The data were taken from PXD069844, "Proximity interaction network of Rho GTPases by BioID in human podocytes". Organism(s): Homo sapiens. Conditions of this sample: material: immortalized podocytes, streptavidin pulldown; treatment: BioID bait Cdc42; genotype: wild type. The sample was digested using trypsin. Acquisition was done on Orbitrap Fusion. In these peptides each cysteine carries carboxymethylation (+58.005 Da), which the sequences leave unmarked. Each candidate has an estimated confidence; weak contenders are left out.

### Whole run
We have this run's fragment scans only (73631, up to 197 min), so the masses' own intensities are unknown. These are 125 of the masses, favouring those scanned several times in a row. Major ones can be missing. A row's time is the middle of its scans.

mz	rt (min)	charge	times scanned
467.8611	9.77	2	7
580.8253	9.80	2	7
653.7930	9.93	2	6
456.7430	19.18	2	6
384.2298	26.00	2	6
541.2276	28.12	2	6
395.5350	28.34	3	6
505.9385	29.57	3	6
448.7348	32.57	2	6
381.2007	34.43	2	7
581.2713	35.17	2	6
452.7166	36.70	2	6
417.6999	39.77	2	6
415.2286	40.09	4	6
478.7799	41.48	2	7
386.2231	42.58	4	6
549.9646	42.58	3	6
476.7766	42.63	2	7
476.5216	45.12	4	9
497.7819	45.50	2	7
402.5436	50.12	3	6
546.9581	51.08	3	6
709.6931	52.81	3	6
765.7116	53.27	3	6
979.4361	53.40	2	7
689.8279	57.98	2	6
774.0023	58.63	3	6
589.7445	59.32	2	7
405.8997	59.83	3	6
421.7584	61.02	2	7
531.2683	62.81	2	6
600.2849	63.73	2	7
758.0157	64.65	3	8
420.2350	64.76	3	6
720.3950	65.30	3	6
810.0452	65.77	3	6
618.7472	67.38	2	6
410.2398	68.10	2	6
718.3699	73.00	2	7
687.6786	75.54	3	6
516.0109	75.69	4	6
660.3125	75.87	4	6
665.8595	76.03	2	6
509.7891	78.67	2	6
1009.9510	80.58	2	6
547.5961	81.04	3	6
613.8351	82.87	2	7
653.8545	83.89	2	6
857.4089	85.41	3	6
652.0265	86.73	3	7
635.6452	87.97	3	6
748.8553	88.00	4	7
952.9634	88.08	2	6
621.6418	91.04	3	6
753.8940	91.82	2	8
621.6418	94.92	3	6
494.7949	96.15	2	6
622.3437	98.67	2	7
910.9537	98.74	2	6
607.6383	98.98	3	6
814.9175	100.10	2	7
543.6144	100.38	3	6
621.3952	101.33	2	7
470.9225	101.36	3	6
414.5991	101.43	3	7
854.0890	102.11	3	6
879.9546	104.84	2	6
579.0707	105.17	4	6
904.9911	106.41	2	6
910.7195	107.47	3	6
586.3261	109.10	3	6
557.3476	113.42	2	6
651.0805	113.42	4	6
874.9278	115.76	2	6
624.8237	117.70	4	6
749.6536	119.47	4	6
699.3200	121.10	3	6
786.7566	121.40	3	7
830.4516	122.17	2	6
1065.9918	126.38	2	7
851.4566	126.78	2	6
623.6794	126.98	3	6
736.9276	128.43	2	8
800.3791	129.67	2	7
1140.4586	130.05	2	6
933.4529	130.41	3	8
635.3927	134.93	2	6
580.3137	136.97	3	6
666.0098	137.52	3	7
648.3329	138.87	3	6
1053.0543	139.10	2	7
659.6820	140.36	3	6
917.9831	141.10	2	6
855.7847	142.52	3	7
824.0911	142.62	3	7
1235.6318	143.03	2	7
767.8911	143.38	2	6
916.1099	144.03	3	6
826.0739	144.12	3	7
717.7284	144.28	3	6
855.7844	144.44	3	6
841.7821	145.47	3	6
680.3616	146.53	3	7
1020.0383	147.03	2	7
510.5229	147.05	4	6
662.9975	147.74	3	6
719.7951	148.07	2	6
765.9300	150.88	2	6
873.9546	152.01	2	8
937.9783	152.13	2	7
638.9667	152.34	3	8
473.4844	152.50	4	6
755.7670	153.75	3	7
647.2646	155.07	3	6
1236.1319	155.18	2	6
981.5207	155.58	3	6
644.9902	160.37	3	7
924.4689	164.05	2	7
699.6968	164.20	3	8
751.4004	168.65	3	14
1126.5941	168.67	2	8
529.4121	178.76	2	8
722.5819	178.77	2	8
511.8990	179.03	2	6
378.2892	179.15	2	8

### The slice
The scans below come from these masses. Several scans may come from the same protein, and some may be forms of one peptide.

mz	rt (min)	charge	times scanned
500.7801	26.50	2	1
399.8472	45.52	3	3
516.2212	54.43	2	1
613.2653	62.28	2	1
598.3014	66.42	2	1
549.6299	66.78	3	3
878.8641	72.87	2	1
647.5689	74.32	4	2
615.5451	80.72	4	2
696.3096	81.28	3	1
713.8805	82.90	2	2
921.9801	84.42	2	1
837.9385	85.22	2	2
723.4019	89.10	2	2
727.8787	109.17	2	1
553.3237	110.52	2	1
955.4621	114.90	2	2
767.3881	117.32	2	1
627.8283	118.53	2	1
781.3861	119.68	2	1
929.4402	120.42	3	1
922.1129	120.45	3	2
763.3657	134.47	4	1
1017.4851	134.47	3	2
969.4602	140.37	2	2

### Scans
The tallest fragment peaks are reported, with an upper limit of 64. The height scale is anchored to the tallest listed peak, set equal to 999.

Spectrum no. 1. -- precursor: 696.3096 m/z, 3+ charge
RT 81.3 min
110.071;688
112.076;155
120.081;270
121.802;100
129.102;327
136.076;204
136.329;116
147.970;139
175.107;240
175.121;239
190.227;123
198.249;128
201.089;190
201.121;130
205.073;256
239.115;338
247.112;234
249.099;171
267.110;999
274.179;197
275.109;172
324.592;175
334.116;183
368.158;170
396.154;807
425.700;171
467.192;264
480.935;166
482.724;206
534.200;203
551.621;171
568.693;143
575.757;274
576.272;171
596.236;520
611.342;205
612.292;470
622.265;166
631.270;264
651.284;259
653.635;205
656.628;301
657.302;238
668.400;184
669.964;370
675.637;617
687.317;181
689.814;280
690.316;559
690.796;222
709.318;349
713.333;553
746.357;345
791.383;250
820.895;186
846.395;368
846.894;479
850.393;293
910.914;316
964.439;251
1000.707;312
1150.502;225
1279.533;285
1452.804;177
Labelled peaks: 175.121: y1 | 612.292: y4 | 713.333: y5 | 850.393: y6 | 425.700: y6²⁺ | 964.439: y7 | 482.724: y7²⁺ | 1150.502: y9 | 575.757: y9²⁺ | 1279.533: y10 | 689.814: y11²⁺ | 746.357: y12²⁺ | 846.395: y14²⁺ | 910.914: y15²⁺ | 267.110: b2 | 396.154: b3 | 467.192: b4 | 596.236: b5 | 709.318: b6 | 631.270: y10-H2O²⁺ | 249.099: b2-H2O | 239.115: a2 | 368.158: a3 | 690.316: precursor-H2O³⁺ | 201.089: int EA | 247.112: int CI-CO | 275.109: int CI | 110.071: imm H | 136.076: imm Y | 846.894: y14²⁺ M+1
Match: [Formyl]-THEAEIVEGENHTYCIR [probable]
Protein: Filamin-A (FLNA, P21333)

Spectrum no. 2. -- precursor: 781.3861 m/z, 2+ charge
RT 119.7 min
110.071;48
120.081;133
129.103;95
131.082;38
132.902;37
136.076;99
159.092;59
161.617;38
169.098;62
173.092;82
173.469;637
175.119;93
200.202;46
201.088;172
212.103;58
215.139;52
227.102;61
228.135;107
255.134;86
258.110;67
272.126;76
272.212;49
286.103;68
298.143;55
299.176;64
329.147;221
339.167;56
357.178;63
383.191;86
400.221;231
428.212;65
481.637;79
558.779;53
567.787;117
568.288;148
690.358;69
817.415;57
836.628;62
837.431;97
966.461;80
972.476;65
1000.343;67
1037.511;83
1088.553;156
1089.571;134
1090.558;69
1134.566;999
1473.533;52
Labelled peaks: 175.119: y1 | 690.358: y5 | 837.431: y6 | 966.461: y7 | 1037.511: y8 | 1134.566: y9 | 567.787: y9²⁺ | 201.088: b2 | 272.126: b3 | 329.147: b4 | 428.212: b5 | 558.779: y9-H2O²⁺ | 173.092: a2 | 400.221: a5 | 169.098: int PA | 228.135: int AGV | 258.110: int EAG | 298.143: int PAE | 357.178: int EAGV | 120.081: imm F | 159.092: imm W | 568.288: y9²⁺ M+1
Match: AEAGVPAEFS[Formyl]IWTR [possible]; alternatively AEAGVPAEFSIWT[Formyl]R [unlikely]
Protein: Filamin-A (FLNA, P21333)

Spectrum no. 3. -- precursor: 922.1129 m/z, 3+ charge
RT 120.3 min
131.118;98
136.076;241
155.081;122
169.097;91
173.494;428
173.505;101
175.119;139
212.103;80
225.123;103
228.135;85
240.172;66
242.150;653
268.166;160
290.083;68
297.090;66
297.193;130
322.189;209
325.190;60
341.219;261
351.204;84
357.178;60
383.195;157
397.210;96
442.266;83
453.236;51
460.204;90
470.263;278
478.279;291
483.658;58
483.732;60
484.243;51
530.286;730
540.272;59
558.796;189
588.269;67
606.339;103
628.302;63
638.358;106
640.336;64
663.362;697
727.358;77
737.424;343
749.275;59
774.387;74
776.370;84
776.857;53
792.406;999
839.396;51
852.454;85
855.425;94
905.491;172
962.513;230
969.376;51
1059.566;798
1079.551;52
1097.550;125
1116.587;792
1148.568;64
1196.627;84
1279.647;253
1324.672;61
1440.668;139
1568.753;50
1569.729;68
Labelled peaks: 175.119: y1 | 322.189: y2 | 478.279: y4 | 606.339: y5 | 663.362: y6 | 792.406: y7 | 905.491: y8 | 962.513: y9 | 1059.566: y10 | 530.286: y10²⁺ | 1116.587: y11 | 558.796: y11²⁺ | 1279.647: y12 | 640.336: y12²⁺ | 1440.668: y13 | 242.150: b2 | 341.219: b3 | 470.263: b4 | 638.358: b6 | 737.424: b7 | 852.454: b8 | 1097.550: b11 | 1196.627: b12 | 1324.672: b13 | 774.387: y7-H2O | 225.123: b2-NH3 | 453.236: b4-NH3 | 1079.551: b11-H2O | 442.266: a4 | 155.081: int GP | 169.097: int PA | 212.103: int GPG | 228.135: int QV | 268.166: int PAV | 290.083: int QC | 325.190: int GPGI | 357.178: int QVE | 383.195: int PAVD | 397.210: int VEPA | 484.243: int PAVDT | 136.076: imm Y
Match: LQVEPAVDTSGVQCYGPGIEGQGVFR [confident]
Protein: Filamin-A (FLNA, P21333)

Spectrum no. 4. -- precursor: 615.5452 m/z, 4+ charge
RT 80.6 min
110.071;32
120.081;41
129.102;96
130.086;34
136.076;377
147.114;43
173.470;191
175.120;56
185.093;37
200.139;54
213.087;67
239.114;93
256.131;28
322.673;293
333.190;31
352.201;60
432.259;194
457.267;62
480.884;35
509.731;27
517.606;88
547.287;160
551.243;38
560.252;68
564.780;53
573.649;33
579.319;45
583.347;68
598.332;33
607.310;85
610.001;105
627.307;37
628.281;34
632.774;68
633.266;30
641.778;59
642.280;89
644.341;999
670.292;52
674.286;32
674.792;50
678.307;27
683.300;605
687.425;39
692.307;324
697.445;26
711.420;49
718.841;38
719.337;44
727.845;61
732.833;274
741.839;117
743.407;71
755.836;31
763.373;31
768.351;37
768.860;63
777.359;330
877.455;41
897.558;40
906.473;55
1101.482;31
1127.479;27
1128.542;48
Labelled peaks: 175.120: y1 | 333.190: y3 | 432.259: y4 | 547.287: y5 | 644.341: y6 | 322.673: y6²⁺ | 743.407: y7 | 906.473: y8 | 239.114: b2 | 352.201: b3 | 560.252: b10²⁺ | 641.778: b11²⁺ | 692.307: b12²⁺ | 741.839: b13²⁺ | 777.359: b14²⁺ | 627.307: y6-NH3 | 1101.482: b10-H2O | 551.243: b10-H2O²⁺ | 632.774: b11-H2O²⁺ | 633.266: b11-NH3²⁺ | 683.300: b12-H2O²⁺ | 732.833: b13-H2O²⁺ | 768.351: b14-H2O²⁺ | 185.093: int PD-CO | 213.087: int PD | 110.071: imm H | 136.076: imm Y | 642.280: b11²⁺ M+1
Match: THIQDNHDGTYTVAYVPDVTGR [confident]
Protein: Filamin-A (FLNA, P21333)

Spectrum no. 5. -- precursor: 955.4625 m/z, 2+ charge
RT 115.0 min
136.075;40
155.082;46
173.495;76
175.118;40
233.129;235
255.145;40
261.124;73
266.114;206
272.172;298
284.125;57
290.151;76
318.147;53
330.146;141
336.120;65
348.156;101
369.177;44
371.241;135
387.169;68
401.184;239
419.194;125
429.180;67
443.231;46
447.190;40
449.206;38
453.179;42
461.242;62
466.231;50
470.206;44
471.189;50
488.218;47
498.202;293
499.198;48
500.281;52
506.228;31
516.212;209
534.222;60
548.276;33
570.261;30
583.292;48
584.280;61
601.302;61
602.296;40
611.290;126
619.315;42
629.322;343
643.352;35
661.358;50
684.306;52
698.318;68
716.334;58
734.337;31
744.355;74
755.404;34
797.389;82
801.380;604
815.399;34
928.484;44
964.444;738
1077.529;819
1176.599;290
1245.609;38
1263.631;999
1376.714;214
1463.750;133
Labelled peaks: 175.118: y1 | 272.172: y2 | 371.241: y3 | 500.281: y4 | 629.322: y5 | 744.355: y6 | 801.380: y7 | 964.444: y8 | 1077.529: y9 | 1176.599: y10 | 1263.631: y11 | 1376.714: y12 | 1463.750: y13 | 284.125: b3 | 447.190: b4 | 534.222: b5 | 734.337: b7 | 255.145: y2-NH3 | 1245.609: y11-H2O | 266.114: b3-H2O | 429.180: b4-H2O | 516.212: b5-H2O | 716.334: b7-H2O | 815.399: b8-H2O | 928.484: b9-H2O | 419.194: a4 | 506.228: a5 | 155.082: int GP | 233.129: int PY-CO | 261.124: int PY | 318.147: int GPY | 330.146: int PYS-H2O | 336.120: int YGD | 348.156: int PYS | 449.206: int LYGD | 461.242: int PYSI | 548.276: int PYSIS | 136.075: imm Y
Match: EGPYSISVLYGDEEVPR [confident]
Protein: Filamin-A (FLNA, P21333)

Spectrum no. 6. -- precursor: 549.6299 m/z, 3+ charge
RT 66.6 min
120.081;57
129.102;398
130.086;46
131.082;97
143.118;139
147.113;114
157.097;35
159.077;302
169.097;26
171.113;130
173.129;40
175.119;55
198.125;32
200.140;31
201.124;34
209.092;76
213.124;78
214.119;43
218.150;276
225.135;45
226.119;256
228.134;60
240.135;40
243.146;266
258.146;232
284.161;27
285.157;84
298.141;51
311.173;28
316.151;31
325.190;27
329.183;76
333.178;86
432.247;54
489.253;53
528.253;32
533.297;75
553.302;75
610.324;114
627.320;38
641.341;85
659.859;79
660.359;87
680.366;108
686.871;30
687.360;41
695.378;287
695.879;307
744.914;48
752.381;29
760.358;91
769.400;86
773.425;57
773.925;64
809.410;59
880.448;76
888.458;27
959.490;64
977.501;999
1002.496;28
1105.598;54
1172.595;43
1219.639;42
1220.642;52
Labelled peaks: 147.113: y1 | 218.150: y2 | 333.178: y3 | 432.247: y4 | 533.297: y5 | 680.366: y6 | 809.410: y7 | 880.448: y8 | 977.501: y9 | 489.253: y9²⁺ | 1105.598: y10 | 553.302: y10²⁺ | 1219.639: y11 | 610.324: y11²⁺ | 659.859: y12²⁺ | 695.378: y13²⁺ | 744.914: y14²⁺ | 773.425: y15²⁺ | 159.077: b2 | 258.146: b3 | 329.183: b4 | 129.102: y1-H2O | 130.086: y1-NH3 | 200.140: y2-H2O | 201.124: y2-NH3 | 316.151: y3-NH3 | 959.490: y9-H2O | 686.871: y13-NH3²⁺ | 240.135: b3-H2O | 311.173: b4-H2O | 131.082: a2 | 143.118: int VA-CO | 157.097: int GV | 169.097: int PA | 171.113: int VA | 214.119: int VN | 228.134: int GVA | 243.146: int NK | 285.157: int AVN | 298.141: int PAE | 120.081: imm F | 660.359: y12²⁺ M+1 | 695.879: y13²⁺ M+1 | 773.925: y15²⁺ M+1 | 1220.642: y11 M+1
Match: TGVAVNKPAEFTVDAK [confident]
Protein: Filamin-A (FLNA, P21333)

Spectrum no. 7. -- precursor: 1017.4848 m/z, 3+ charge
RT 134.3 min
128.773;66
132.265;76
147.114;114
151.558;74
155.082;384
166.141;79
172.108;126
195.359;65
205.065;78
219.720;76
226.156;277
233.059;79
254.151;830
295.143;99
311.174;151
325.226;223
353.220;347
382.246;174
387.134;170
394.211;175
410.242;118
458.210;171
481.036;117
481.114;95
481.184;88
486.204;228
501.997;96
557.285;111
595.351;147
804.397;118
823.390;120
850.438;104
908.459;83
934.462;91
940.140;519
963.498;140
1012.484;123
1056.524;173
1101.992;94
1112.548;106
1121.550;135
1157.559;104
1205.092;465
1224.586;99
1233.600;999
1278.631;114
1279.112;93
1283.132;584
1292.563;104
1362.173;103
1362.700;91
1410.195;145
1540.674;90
Labelled peaks: 147.114: y1 | 595.351: y5 | 963.498: y16²⁺ | 1205.092: y21²⁺ | 1233.600: y22²⁺ | 1283.132: y23²⁺ | 940.140: y26³⁺ | 233.059: b2 | 387.134: b4 | 486.204: b5 | 1056.524: b20²⁺ | 1012.484: y17-NH3²⁺ | 1112.548: y19-NH3²⁺ | 1224.586: y22-H2O²⁺ | 205.065: a2 | 458.210: a5 | 254.151: int PGV | 353.220: int PGVV | 410.242: int PGVVG
Match: CAPGVVGPAEADIDFDIIRNDNDTFTVK [probable]
Protein: Filamin-A (FLNA, P21333)

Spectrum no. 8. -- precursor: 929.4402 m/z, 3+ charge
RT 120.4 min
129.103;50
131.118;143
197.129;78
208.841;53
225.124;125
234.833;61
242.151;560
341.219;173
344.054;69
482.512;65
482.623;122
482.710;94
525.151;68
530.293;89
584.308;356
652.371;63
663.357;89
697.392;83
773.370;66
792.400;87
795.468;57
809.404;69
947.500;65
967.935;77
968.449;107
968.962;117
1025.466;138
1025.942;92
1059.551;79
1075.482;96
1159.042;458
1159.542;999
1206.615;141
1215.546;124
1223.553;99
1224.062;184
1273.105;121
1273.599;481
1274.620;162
Labelled peaks: 663.357: y6 | 792.400: y7 | 1059.551: y10 | 530.293: y10²⁺ | 1025.466: y19²⁺ | 1159.042: y22²⁺ | 1223.553: y23²⁺ | 1273.105: y24²⁺ | 242.151: b2 | 341.219: b3 | 225.124: b2-NH3 | 1159.542: y22²⁺ M+1 | 1224.062: y23²⁺ M+1
Match: LQVEPAVDTSGVQCYGPGIEGQGVFR with a sodium ion in place of a proton (+21.982 Da) (unlocalised) [possible]
Protein: Filamin-A (FLNA, P21333), if the peptide is right

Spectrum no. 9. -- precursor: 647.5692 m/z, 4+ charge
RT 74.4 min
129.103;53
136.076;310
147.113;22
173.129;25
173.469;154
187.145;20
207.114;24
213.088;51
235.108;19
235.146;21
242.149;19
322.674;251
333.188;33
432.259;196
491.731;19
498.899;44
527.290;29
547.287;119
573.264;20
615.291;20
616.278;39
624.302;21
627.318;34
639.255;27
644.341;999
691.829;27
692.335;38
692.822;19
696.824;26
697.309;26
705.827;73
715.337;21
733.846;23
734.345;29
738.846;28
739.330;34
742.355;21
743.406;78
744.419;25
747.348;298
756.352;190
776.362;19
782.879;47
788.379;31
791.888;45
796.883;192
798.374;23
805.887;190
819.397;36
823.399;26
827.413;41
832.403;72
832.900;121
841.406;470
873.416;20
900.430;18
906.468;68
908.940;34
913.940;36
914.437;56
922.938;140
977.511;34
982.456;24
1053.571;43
Compared with scan 4, the neutral mass is about 128.10 Da heavier. Recurring here: scan 4's y3, y4, y5, y6, y6²⁺, y7 and y8. Moved by the same mass, divided by the ion's charge: that scan's b11²⁺ to 705.827 (b12²⁺ here), b12²⁺ to 756.352 (b13²⁺ here), b13²⁺ to 805.887 (b14²⁺ here), b14²⁺ to 841.406 (b15²⁺ here).
Labelled peaks: 333.188: y3 | 432.259: y4 | 547.287: y5 | 644.341: y6 | 322.674: y6²⁺ | 743.406: y7 | 906.468: y8 | 977.511: y9 | 705.827: b12²⁺ | 756.352: b13²⁺ | 805.887: b14²⁺ | 841.406: b15²⁺ | 922.938: b16²⁺ | 627.318: y6-NH3 | 615.291: b11-H2O²⁺ | 696.824: b12-H2O²⁺ | 697.309: b12-NH3²⁺ | 747.348: b13-H2O²⁺ | 796.883: b14-H2O²⁺ | 832.403: b15-H2O²⁺ | 913.940: b16-H2O²⁺ | 207.114: int AY-CO | 213.088: int PD | 235.108: int AY | 136.076: imm Y | 832.900: b15-H2O²⁺ M+1 | 914.437: b16-H2O²⁺ M+1
Match: KTHIQDNHDGTYTVAYVPDVTGR [probable]
Protein: Filamin-A (FLNA, P21333)

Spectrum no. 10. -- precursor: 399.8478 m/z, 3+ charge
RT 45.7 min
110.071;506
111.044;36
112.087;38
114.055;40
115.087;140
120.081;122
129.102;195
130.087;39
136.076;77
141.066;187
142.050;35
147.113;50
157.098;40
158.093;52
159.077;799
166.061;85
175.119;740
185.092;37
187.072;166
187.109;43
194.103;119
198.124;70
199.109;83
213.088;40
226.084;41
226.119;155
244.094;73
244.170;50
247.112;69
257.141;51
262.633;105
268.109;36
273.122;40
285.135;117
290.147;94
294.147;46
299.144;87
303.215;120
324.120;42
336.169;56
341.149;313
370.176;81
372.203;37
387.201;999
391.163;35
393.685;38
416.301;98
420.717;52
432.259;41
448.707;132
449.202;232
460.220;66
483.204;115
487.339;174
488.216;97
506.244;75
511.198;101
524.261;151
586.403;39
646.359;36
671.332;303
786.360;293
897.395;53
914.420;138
Labelled peaks: 175.119: y1 | 290.147: y2 | 387.201: y3 | 194.103: y3²⁺ | 524.261: y4 | 262.633: y4²⁺ | 671.332: y5 | 336.169: y5²⁺ | 786.360: y6 | 393.685: y6²⁺ | 914.420: y7 | 506.244: y8²⁺ | 187.072: b2 | 158.093: y1-NH3 | 273.122: y2-NH3 | 370.176: y3-NH3 | 897.395: y7-NH3 | 448.707: y7-H2O²⁺ | 449.202: y7-NH3²⁺ | 159.077: a2 | 185.092: int PD-CO | 198.124: int PQ-CO | 213.088: int PD | 226.119: int PQ | 244.094: int QD | 257.141: int FH-CO | 285.135: int FH | 341.149: int PQD | 391.163: int QDF | 488.216: int PQDF | 110.071: imm H | 112.087: imm R-NH3 | 120.081: imm F
Match: DAPQDFHPDR [confident]
Protein: Filamin-A (FLNA, P21333)

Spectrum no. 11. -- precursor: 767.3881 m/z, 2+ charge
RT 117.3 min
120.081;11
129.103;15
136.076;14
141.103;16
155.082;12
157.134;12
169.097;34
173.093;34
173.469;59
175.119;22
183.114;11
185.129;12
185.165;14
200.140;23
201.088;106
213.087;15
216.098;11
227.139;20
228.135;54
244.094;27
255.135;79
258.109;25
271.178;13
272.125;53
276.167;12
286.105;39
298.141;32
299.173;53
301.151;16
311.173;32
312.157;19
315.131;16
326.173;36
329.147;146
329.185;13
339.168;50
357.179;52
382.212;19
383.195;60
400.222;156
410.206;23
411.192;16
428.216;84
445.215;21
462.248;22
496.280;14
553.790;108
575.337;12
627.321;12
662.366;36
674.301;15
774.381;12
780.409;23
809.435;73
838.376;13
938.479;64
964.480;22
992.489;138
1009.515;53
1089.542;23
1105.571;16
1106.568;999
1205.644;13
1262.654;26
Labelled peaks: 175.119: y1 | 276.167: y2 | 462.248: y3 | 575.337: y4 | 662.366: y5 | 809.435: y6 | 938.479: y7 | 1009.515: y8 | 1106.568: y9 | 553.790: y9²⁺ | 1205.644: y10 | 1262.654: y11 | 201.088: b2 | 272.125: b3 | 329.147: b4 | 428.216: b5 | 992.489: y8-NH3 | 1089.542: y9-NH3 | 410.206: b5-H2O | 173.093: a2 | 301.151: a4 | 400.222: a5 | 141.103: int PA-CO | 169.097: int PA | 228.135: int AGV | 258.109: int EAG | 298.141: int PAE | 357.179: int EAGV | 120.081: imm F
Match: AEAGVPAEFSIWTR [confident]
Protein: Filamin-A (FLNA, P21333)

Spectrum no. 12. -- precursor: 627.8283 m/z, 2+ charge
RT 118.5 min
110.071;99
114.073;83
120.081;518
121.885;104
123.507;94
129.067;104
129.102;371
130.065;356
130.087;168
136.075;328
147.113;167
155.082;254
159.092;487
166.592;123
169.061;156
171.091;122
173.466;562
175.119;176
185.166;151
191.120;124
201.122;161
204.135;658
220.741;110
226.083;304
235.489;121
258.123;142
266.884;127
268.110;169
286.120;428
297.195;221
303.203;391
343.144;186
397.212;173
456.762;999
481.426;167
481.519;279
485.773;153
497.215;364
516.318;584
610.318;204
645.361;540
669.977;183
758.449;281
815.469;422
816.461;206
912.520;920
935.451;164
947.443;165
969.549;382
Labelled peaks: 147.113: y1 | 204.135: y2 | 303.203: y3 | 516.318: y6 | 645.361: y7 | 758.449: y8 | 815.469: y9 | 912.520: y10 | 456.762: y10²⁺ | 969.549: y11 | 286.120: b2 | 343.144: b3 | 497.215: b5 | 129.102: y1-H2O | 130.087: y1-NH3 | 268.110: b2-H2O | 258.123: a2 | 155.082: int GP | 397.212: int PGLE | 159.092: imm W
Match: [Formyl]-AWGPGLEGGVVGK [probable]
Protein: Filamin-A (FLNA, P21333)

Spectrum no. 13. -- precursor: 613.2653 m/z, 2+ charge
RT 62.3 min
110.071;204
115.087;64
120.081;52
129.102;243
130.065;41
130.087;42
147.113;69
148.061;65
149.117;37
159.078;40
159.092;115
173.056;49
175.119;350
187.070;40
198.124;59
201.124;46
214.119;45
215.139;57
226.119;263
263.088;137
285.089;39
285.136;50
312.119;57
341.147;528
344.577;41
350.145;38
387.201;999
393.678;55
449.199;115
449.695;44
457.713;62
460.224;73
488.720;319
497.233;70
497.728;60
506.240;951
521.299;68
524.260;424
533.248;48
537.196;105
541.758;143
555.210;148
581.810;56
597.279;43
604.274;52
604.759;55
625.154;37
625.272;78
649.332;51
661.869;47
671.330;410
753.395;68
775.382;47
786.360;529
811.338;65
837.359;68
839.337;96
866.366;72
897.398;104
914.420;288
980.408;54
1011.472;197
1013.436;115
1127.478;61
Compared with scan 10, the neutral mass is about 27.99 Da heavier. Shared peaks include that scan's y1, y3, y4, y5, y6, y6²⁺, y7 and y8²⁺.
Labelled peaks: 175.119: y1 | 387.201: y3 | 524.260: y4 | 671.330: y5 | 786.360: y6 | 393.678: y6²⁺ | 914.420: y7 | 457.713: y7²⁺ | 1011.472: y8 | 506.240: y8²⁺ | 541.758: y9²⁺ | 312.119: b3 | 555.210: b5 | 839.337: b7 | 897.398: y7-NH3 | 449.199: y7-NH3²⁺ | 497.233: y8-H2O²⁺ | 497.728: y8-NH3²⁺ | 533.248: y9-NH3²⁺ | 537.196: b5-H2O | 187.070: a2 | 811.338: a7 | 604.759: precursor-NH3²⁺ | 198.124: int PQ-CO | 226.119: int PQ | 285.136: int FH | 341.147: int PQD | 110.071: imm H | 120.081: imm F
Match: [Formyl]-DAPQDFHPDR [probable]
Protein: Filamin-A (FLNA, P21333)

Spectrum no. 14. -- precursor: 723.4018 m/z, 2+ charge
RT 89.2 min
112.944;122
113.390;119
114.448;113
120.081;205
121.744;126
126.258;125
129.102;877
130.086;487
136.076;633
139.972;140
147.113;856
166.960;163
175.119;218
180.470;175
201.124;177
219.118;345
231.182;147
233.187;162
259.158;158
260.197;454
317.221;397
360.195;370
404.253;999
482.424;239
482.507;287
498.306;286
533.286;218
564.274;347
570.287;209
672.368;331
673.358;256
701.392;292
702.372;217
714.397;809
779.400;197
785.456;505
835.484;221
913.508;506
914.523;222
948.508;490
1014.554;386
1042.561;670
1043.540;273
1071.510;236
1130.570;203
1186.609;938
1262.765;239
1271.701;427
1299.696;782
Labelled peaks: 147.113: y1 | 260.197: y2 | 317.221: y3 | 404.253: y4 | 533.286: y5 | 948.508: y9 | 498.306: b4 | 672.368: b6 | 785.456: b7 | 913.508: b8 | 1042.561: b9 | 1186.609: b11 | 1299.696: b12 | 129.102: y1-H2O | 130.086: y1-NH3 | 1271.701: a12 | 714.397: precursor-H2O²⁺ | 201.124: int TV
Match: [Formyl]-RLTVSSLQESGLK [possible]; alternatively RLT[Formyl]VSSLQESGLK [unlikely]
Protein: Filamin-A (FLNA, P21333), if the peptide is right

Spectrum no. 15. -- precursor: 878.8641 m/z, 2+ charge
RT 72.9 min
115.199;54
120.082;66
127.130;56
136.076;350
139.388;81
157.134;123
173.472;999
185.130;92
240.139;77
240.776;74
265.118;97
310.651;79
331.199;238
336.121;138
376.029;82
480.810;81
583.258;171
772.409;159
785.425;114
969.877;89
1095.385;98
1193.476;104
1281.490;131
Labelled peaks: 331.199: y3 | 1193.476: y10 | 185.130: b2 | 157.134: a2 | 136.076: imm Y
Match: ALYESDENCEVDPSK [possible]
Protein: Ras GTPase-activating protein nGAP (RASAL2, Q9UJF2) (or a close relative), if the peptide is right

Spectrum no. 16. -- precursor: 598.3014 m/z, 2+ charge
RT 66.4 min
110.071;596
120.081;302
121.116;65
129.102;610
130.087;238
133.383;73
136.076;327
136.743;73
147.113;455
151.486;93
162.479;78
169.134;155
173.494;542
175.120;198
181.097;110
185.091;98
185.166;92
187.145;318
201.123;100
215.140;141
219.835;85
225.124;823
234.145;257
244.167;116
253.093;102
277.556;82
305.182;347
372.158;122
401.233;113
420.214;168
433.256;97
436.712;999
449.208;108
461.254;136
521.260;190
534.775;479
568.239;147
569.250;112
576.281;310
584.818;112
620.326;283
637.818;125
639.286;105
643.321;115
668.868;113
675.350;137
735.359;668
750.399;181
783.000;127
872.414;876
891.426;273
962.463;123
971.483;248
Labelled peaks: 147.113: y1 | 234.145: y2 | 305.182: y3 | 420.214: y4 | 521.260: y5 | 620.326: y6 | 735.359: y7 | 872.414: y8 | 436.712: y8²⁺ | 971.483: y9 | 534.775: y10²⁺ | 225.124: b2 | 461.254: b4 | 576.281: b5 | 675.350: b6 | 891.426: b8 | 962.463: b9 | 129.102: y1-H2O | 130.087: y1-NH3 | 433.256: a4 | 201.123: int VT | 253.093: int HD | 110.071: imm H
Match: [Formyl]-VPVHDVTDASK [probable]
Protein: Filamin-A (FLNA, P21333)

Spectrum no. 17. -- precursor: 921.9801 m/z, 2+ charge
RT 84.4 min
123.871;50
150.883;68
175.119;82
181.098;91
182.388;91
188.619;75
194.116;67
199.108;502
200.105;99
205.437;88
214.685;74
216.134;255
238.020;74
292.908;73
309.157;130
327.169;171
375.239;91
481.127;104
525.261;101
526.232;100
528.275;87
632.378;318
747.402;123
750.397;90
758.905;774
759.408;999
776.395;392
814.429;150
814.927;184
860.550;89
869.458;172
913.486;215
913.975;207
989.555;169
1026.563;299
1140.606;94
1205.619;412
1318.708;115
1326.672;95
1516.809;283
Labelled peaks: 175.119: y1 | 375.239: y3 | 632.378: y6 | 747.402: y7 | 989.555: y9 | 1205.619: y11 | 1318.708: y12 | 1516.809: y14 | 758.905: y14²⁺ | 199.108: b2 | 327.169: b3 | 525.261: b5 | 750.397: y14-NH3²⁺ | 814.429: y15-NH3²⁺ | 181.098: b2-H2O | 309.157: b3-H2O | 776.395: b15-H2O²⁺ | 913.486: precursor-NH3²⁺ | 200.105: int AQ | 759.408: y14²⁺ M+1 | 814.927: y15-NH3²⁺ M+1
Match: [Formyl]-VAQPTITDNKDGTVTVR [likely]
Protein: Filamin-A (FLNA, P21333), if the peptide is right

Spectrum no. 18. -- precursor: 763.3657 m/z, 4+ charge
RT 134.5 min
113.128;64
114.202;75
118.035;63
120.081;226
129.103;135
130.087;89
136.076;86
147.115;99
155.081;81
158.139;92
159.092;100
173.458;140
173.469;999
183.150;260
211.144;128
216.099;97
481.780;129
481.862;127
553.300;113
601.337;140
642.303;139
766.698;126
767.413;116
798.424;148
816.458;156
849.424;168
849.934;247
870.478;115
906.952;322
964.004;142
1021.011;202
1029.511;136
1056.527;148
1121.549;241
Labelled peaks: 147.115: y1 | 849.424: y14²⁺ | 906.952: y15²⁺ | 1021.011: y17²⁺ | 642.303: b7 | 1056.527: b20²⁺ | 129.103: y1-H2O | 130.087: y1-NH3 | 120.081: imm F | 849.934: y14²⁺ M+1
Match: CAPGVVGPAEADIDFDIIRNDNDTFTVK [possible]
Protein: Filamin-A (FLNA, P21333), if the peptide is right

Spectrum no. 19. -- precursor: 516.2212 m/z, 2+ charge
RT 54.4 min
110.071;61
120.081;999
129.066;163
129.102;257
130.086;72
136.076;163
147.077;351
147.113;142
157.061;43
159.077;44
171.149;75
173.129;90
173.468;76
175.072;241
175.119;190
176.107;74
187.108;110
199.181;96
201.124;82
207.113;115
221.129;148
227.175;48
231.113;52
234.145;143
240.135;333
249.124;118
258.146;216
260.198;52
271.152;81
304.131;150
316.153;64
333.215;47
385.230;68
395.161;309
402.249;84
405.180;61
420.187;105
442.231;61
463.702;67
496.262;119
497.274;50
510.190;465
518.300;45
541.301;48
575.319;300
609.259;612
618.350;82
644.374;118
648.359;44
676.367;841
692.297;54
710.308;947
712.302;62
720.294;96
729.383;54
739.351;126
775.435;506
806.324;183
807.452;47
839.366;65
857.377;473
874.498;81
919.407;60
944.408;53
Labelled peaks: 147.113: y1 | 234.145: y2 | 395.161: y3 | 510.190: y4 | 609.259: y5 | 710.308: y6 | 857.377: y7 | 944.408: y8 | 175.072: b2 | 129.102: y1-H2O | 130.086: y1-NH3 | 692.297: y6-H2O | 839.366: y7-H2O | 420.187: y7-H2O²⁺ | 463.702: y8-H2O²⁺ | 157.061: b2-H2O | 304.131: b3-H2O | 405.180: b4-H2O | 147.077: a2 | 173.129: int TV-CO | 201.124: int TV | 221.129: int FT-CO | 231.113: int FT-H2O | 249.124: int FT | 316.153: int TVD | 120.081: imm F
Match: SSFTVDCSK [confident]
Protein: Filamin-A (FLNA, P21333)
Probable second peptide in the scan: GTVVTGTLER (2+, m/z 516.79): 159.077: b2 | 175.119: y1 | 258.146: b3 | 518.300: y4 | 575.319: y5 | 676.367: y6 | 775.435: y7 | 874.498: y8

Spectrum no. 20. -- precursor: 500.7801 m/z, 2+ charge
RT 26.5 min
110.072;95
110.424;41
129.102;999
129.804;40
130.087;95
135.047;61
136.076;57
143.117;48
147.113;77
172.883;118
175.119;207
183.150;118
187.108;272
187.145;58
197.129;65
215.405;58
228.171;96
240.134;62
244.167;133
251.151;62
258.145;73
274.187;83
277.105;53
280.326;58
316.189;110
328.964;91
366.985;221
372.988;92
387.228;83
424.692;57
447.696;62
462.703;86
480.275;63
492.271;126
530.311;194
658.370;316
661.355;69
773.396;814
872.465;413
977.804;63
Labelled peaks: 175.119: y1 | 530.311: y6 | 658.370: y7 | 773.396: y8 | 872.465: y9 | 228.171: b2 | 492.271: precursor-NH3²⁺
Match: KVDQGGLGAR [confident]
Protein: Ras GTPase-activating protein nGAP (RASAL2, Q9UJF2)

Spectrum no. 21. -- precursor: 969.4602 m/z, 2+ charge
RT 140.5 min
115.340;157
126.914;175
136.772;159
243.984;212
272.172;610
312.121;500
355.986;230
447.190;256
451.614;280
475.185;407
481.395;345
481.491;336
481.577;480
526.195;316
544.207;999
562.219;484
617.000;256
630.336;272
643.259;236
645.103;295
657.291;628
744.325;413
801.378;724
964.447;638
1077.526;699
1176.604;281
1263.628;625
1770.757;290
Compared with scan 5, this peptide measures about 28.00 Da heavier. The peaks in common include that scan's y2, y7, y8, y9, y10 and y11. Shifted by that mass: scan 5's b3 to 312.121, b4 to 475.185, b5 to 562.219.
Labelled peaks: 272.172: y2 | 801.378: y7 | 964.447: y8 | 1077.526: y9 | 1176.604: y10 | 1263.628: y11 | 312.121: b3 | 475.185: b4 | 562.219: b5 | 544.207: b5-H2O | 657.291: b6-H2O | 744.325: b7-H2O | 447.190: a4
Match: [Formyl]-EGPYSISVLYGDEEVPR [probable]
Protein: Filamin-A (FLNA, P21333)

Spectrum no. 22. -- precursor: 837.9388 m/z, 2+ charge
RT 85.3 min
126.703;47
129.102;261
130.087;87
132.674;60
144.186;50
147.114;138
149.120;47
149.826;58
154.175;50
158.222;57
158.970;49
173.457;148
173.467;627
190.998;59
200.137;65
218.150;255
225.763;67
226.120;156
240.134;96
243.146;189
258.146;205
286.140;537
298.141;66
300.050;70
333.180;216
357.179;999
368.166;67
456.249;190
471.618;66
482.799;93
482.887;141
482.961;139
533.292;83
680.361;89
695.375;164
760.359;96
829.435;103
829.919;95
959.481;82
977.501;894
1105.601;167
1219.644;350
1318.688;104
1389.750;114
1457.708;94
Compared with scan 6, the neutral mass is about 28.00 Da heavier. Shared peaks include that scan's y2, y3, y5, y6, y9, y10, y11 and y13²⁺. Moved by the same mass: scan 6's b3 to 286.140, b4 to 357.179.
Labelled peaks: 147.114: y1 | 218.150: y2 | 333.180: y3 | 533.292: y5 | 680.361: y6 | 977.501: y9 | 1105.601: y10 | 1219.644: y11 | 1318.688: y12 | 1389.750: y13 | 695.375: y13²⁺ | 286.140: b3 | 357.179: b4 | 456.249: b5 | 1457.708: b14 | 129.102: y1-H2O | 130.087: y1-NH3 | 959.481: y9-H2O | 258.146: a3 | 829.435: precursor-NH3²⁺ | 243.146: int NK | 298.141: int PAE
Match: [Formyl]-TGVAVNKPAEFTVDAK [probable]
Protein: Filamin-A (FLNA, P21333)

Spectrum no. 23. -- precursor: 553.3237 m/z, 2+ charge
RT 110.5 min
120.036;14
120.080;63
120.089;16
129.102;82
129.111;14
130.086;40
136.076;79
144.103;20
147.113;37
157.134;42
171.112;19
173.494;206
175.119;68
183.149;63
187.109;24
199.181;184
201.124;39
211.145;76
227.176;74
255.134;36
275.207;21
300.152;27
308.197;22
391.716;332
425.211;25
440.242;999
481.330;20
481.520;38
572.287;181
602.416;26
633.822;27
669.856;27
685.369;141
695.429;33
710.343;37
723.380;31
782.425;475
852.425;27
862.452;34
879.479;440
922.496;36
Labelled peaks: 175.119: y1 | 425.211: y3 | 572.287: y4 | 685.369: y5 | 782.425: y6 | 391.716: y6²⁺ | 879.479: y7 | 440.242: y7²⁺ | 227.176: b2 | 862.452: y7-NH3 | 199.181: a2 | 183.149: int IP-CO | 211.145: int IP | 308.197: int IPP | 120.080: imm F | 136.076: imm Y
Match: IIPPLFSYR [confident]
Protein: Thrombospondin type-1 domain-containing protein 1 (THSD1, Q9NS62)

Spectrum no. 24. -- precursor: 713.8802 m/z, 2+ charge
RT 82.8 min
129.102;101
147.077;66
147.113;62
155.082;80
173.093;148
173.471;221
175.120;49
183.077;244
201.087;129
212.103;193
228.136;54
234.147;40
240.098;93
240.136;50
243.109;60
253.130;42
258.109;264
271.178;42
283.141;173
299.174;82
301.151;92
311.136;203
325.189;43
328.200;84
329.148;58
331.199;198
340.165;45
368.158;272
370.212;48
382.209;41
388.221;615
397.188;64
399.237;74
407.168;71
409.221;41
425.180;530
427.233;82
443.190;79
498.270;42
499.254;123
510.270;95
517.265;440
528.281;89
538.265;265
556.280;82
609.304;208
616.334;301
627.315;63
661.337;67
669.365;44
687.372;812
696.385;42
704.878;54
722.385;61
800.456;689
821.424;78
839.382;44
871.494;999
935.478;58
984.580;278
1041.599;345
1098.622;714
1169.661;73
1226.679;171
Labelled peaks: 147.113: y1 | 234.147: y2 | 331.199: y3 | 388.221: y4 | 517.265: y5 | 616.334: y6 | 687.372: y7 | 800.456: y8 | 871.494: y9 | 984.580: y10 | 1041.599: y11 | 1098.622: y12 | 1169.661: y13 | 1226.679: y14 | 201.087: b2 | 258.109: b3 | 329.148: b4 | 443.190: b6 | 556.280: b7 | 627.315: b8 | 129.102: y1-H2O | 370.212: y4-H2O | 499.254: y5-H2O | 669.365: y7-H2O | 183.077: b2-H2O | 240.098: b3-H2O | 311.136: b4-H2O | 368.158: b5-H2O | 425.180: b6-H2O | 538.265: b7-H2O | 609.304: b8-H2O | 722.385: b9-H2O | 173.093: a2 | 301.151: a4 | 528.281: a7 | 704.878: precursor-H2O²⁺ | 155.082: int GP | 228.136: int GGL | 243.109: int GAGG | 299.174: int AGGL
Match: EAGAGGLAIAVEGPSK [confident]
Protein: Filamin-A (FLNA, P21333)

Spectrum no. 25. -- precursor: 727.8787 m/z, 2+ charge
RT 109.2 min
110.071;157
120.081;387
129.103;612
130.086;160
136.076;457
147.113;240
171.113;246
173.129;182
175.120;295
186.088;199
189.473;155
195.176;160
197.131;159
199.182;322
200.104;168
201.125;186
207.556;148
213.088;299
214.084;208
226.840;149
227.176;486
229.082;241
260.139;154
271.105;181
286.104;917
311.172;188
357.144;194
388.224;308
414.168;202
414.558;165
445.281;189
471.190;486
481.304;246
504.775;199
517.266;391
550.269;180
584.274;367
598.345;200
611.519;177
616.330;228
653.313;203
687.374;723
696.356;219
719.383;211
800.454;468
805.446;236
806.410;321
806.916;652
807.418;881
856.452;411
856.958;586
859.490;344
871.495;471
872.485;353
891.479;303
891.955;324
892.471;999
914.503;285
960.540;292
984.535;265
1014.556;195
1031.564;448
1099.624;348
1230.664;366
Against scan 24, the neutral mass is about 28.00 Da heavier. The peaks in common include that scan's y1, y4, y5, y6, y7, y8 and y9. Moved by the same mass: scan 24's b2 to 229.082, b3 to 286.104, b4 to 357.144, b6 to 471.190, b7 to 584.274.
Labelled peaks: 147.113: y1 | 388.224: y4 | 517.266: y5 | 616.330: y6 | 687.374: y7 | 800.454: y8 | 871.495: y9 | 229.082: b2 | 286.104: b3 | 357.144: b4 | 414.168: b5 | 471.190: b6 | 584.274: b7 | 129.103: y1-H2O | 130.086: y1-NH3 | 719.383: precursor-NH3²⁺ | 186.088: int GAG | 200.104: int AGA
Match: [Formyl]-EAGAGGLAIAVEGPSK [probable]
Protein: Filamin-A (FLNA, P21333)

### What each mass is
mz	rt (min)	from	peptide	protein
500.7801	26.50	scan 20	KVDQGGLGAR	RASAL2
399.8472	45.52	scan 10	DAPQDFHPDR	FLNA
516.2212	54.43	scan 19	SSFTVDCSK	FLNA
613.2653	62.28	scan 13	[Formyl]-DAPQDFHPDR	FLNA
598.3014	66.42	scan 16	[Formyl]-VPVHDVTDASK	FLNA
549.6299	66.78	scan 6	TGVAVNKPAEFTVDAK	FLNA
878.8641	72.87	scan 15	ALYESDENCEVDPSK (uncertain)	RASAL2 (or a close relative), if the peptide is right
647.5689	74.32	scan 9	KTHIQDNHDGTYTVAYVPDVTGR	FLNA
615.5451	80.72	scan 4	THIQDNHDGTYTVAYVPDVTGR	FLNA
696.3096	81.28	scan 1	[Formyl]-THEAEIVEGENHTYCIR	FLNA
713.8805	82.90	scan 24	EAGAGGLAIAVEGPSK	FLNA
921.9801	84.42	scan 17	[Formyl]-VAQPTITDNKDGTVTVR (uncertain)	FLNA, if the peptide is right
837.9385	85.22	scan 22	[Formyl]-TGVAVNKPAEFTVDAK	FLNA
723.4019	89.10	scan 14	[Formyl]-RLTVSSLQESGLK (uncertain)	FLNA, if the peptide is right
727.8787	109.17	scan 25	[Formyl]-EAGAGGLAIAVEGPSK	FLNA
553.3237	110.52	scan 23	IIPPLFSYR	THSD1
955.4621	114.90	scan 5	EGPYSISVLYGDEEVPR	FLNA
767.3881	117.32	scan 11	AEAGVPAEFSIWTR	FLNA
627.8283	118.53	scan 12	[Formyl]-AWGPGLEGGVVGK	FLNA
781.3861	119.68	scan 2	AEAGVPAEFS[Formyl]IWTR (site uncertain)	FLNA
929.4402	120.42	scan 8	LQVEPAVDTSGVQCYGPGIEGQGVFR with a sodium ion in place of a proton (+21.982 Da); the site is not settled (only a guess)	FLNA, if the peptide is right
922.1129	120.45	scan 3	LQVEPAVDTSGVQCYGPGIEGQGVFR	FLNA
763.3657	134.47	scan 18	CAPGVVGPAEADIDFDIIRNDNDTFTVK (uncertain)	FLNA, if the peptide is right
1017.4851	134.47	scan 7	CAPGVVGPAEADIDFDIIRNDNDTFTVK	FLNA
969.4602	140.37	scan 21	[Formyl]-EGPYSISVLYGDEEVPR	FLNA

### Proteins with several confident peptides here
- Scans 1, 2, 3, 4, 5, 6, 7, 9, 10, 11, 12, 13, 16, 19, 21, 22, 24 and 25: 13 peptides of Filamin-A (FLNA, P21333). These scans cover residues 581-593, 665-674, 685-700, 810-837, 1247-1272, 1440-1450, 1516-1532, 1593-1615, 2185-2201, 2251-2280 and 2576-2584 of its 2647 residues. Scans 8, 14, 17 and 18 may belong here too.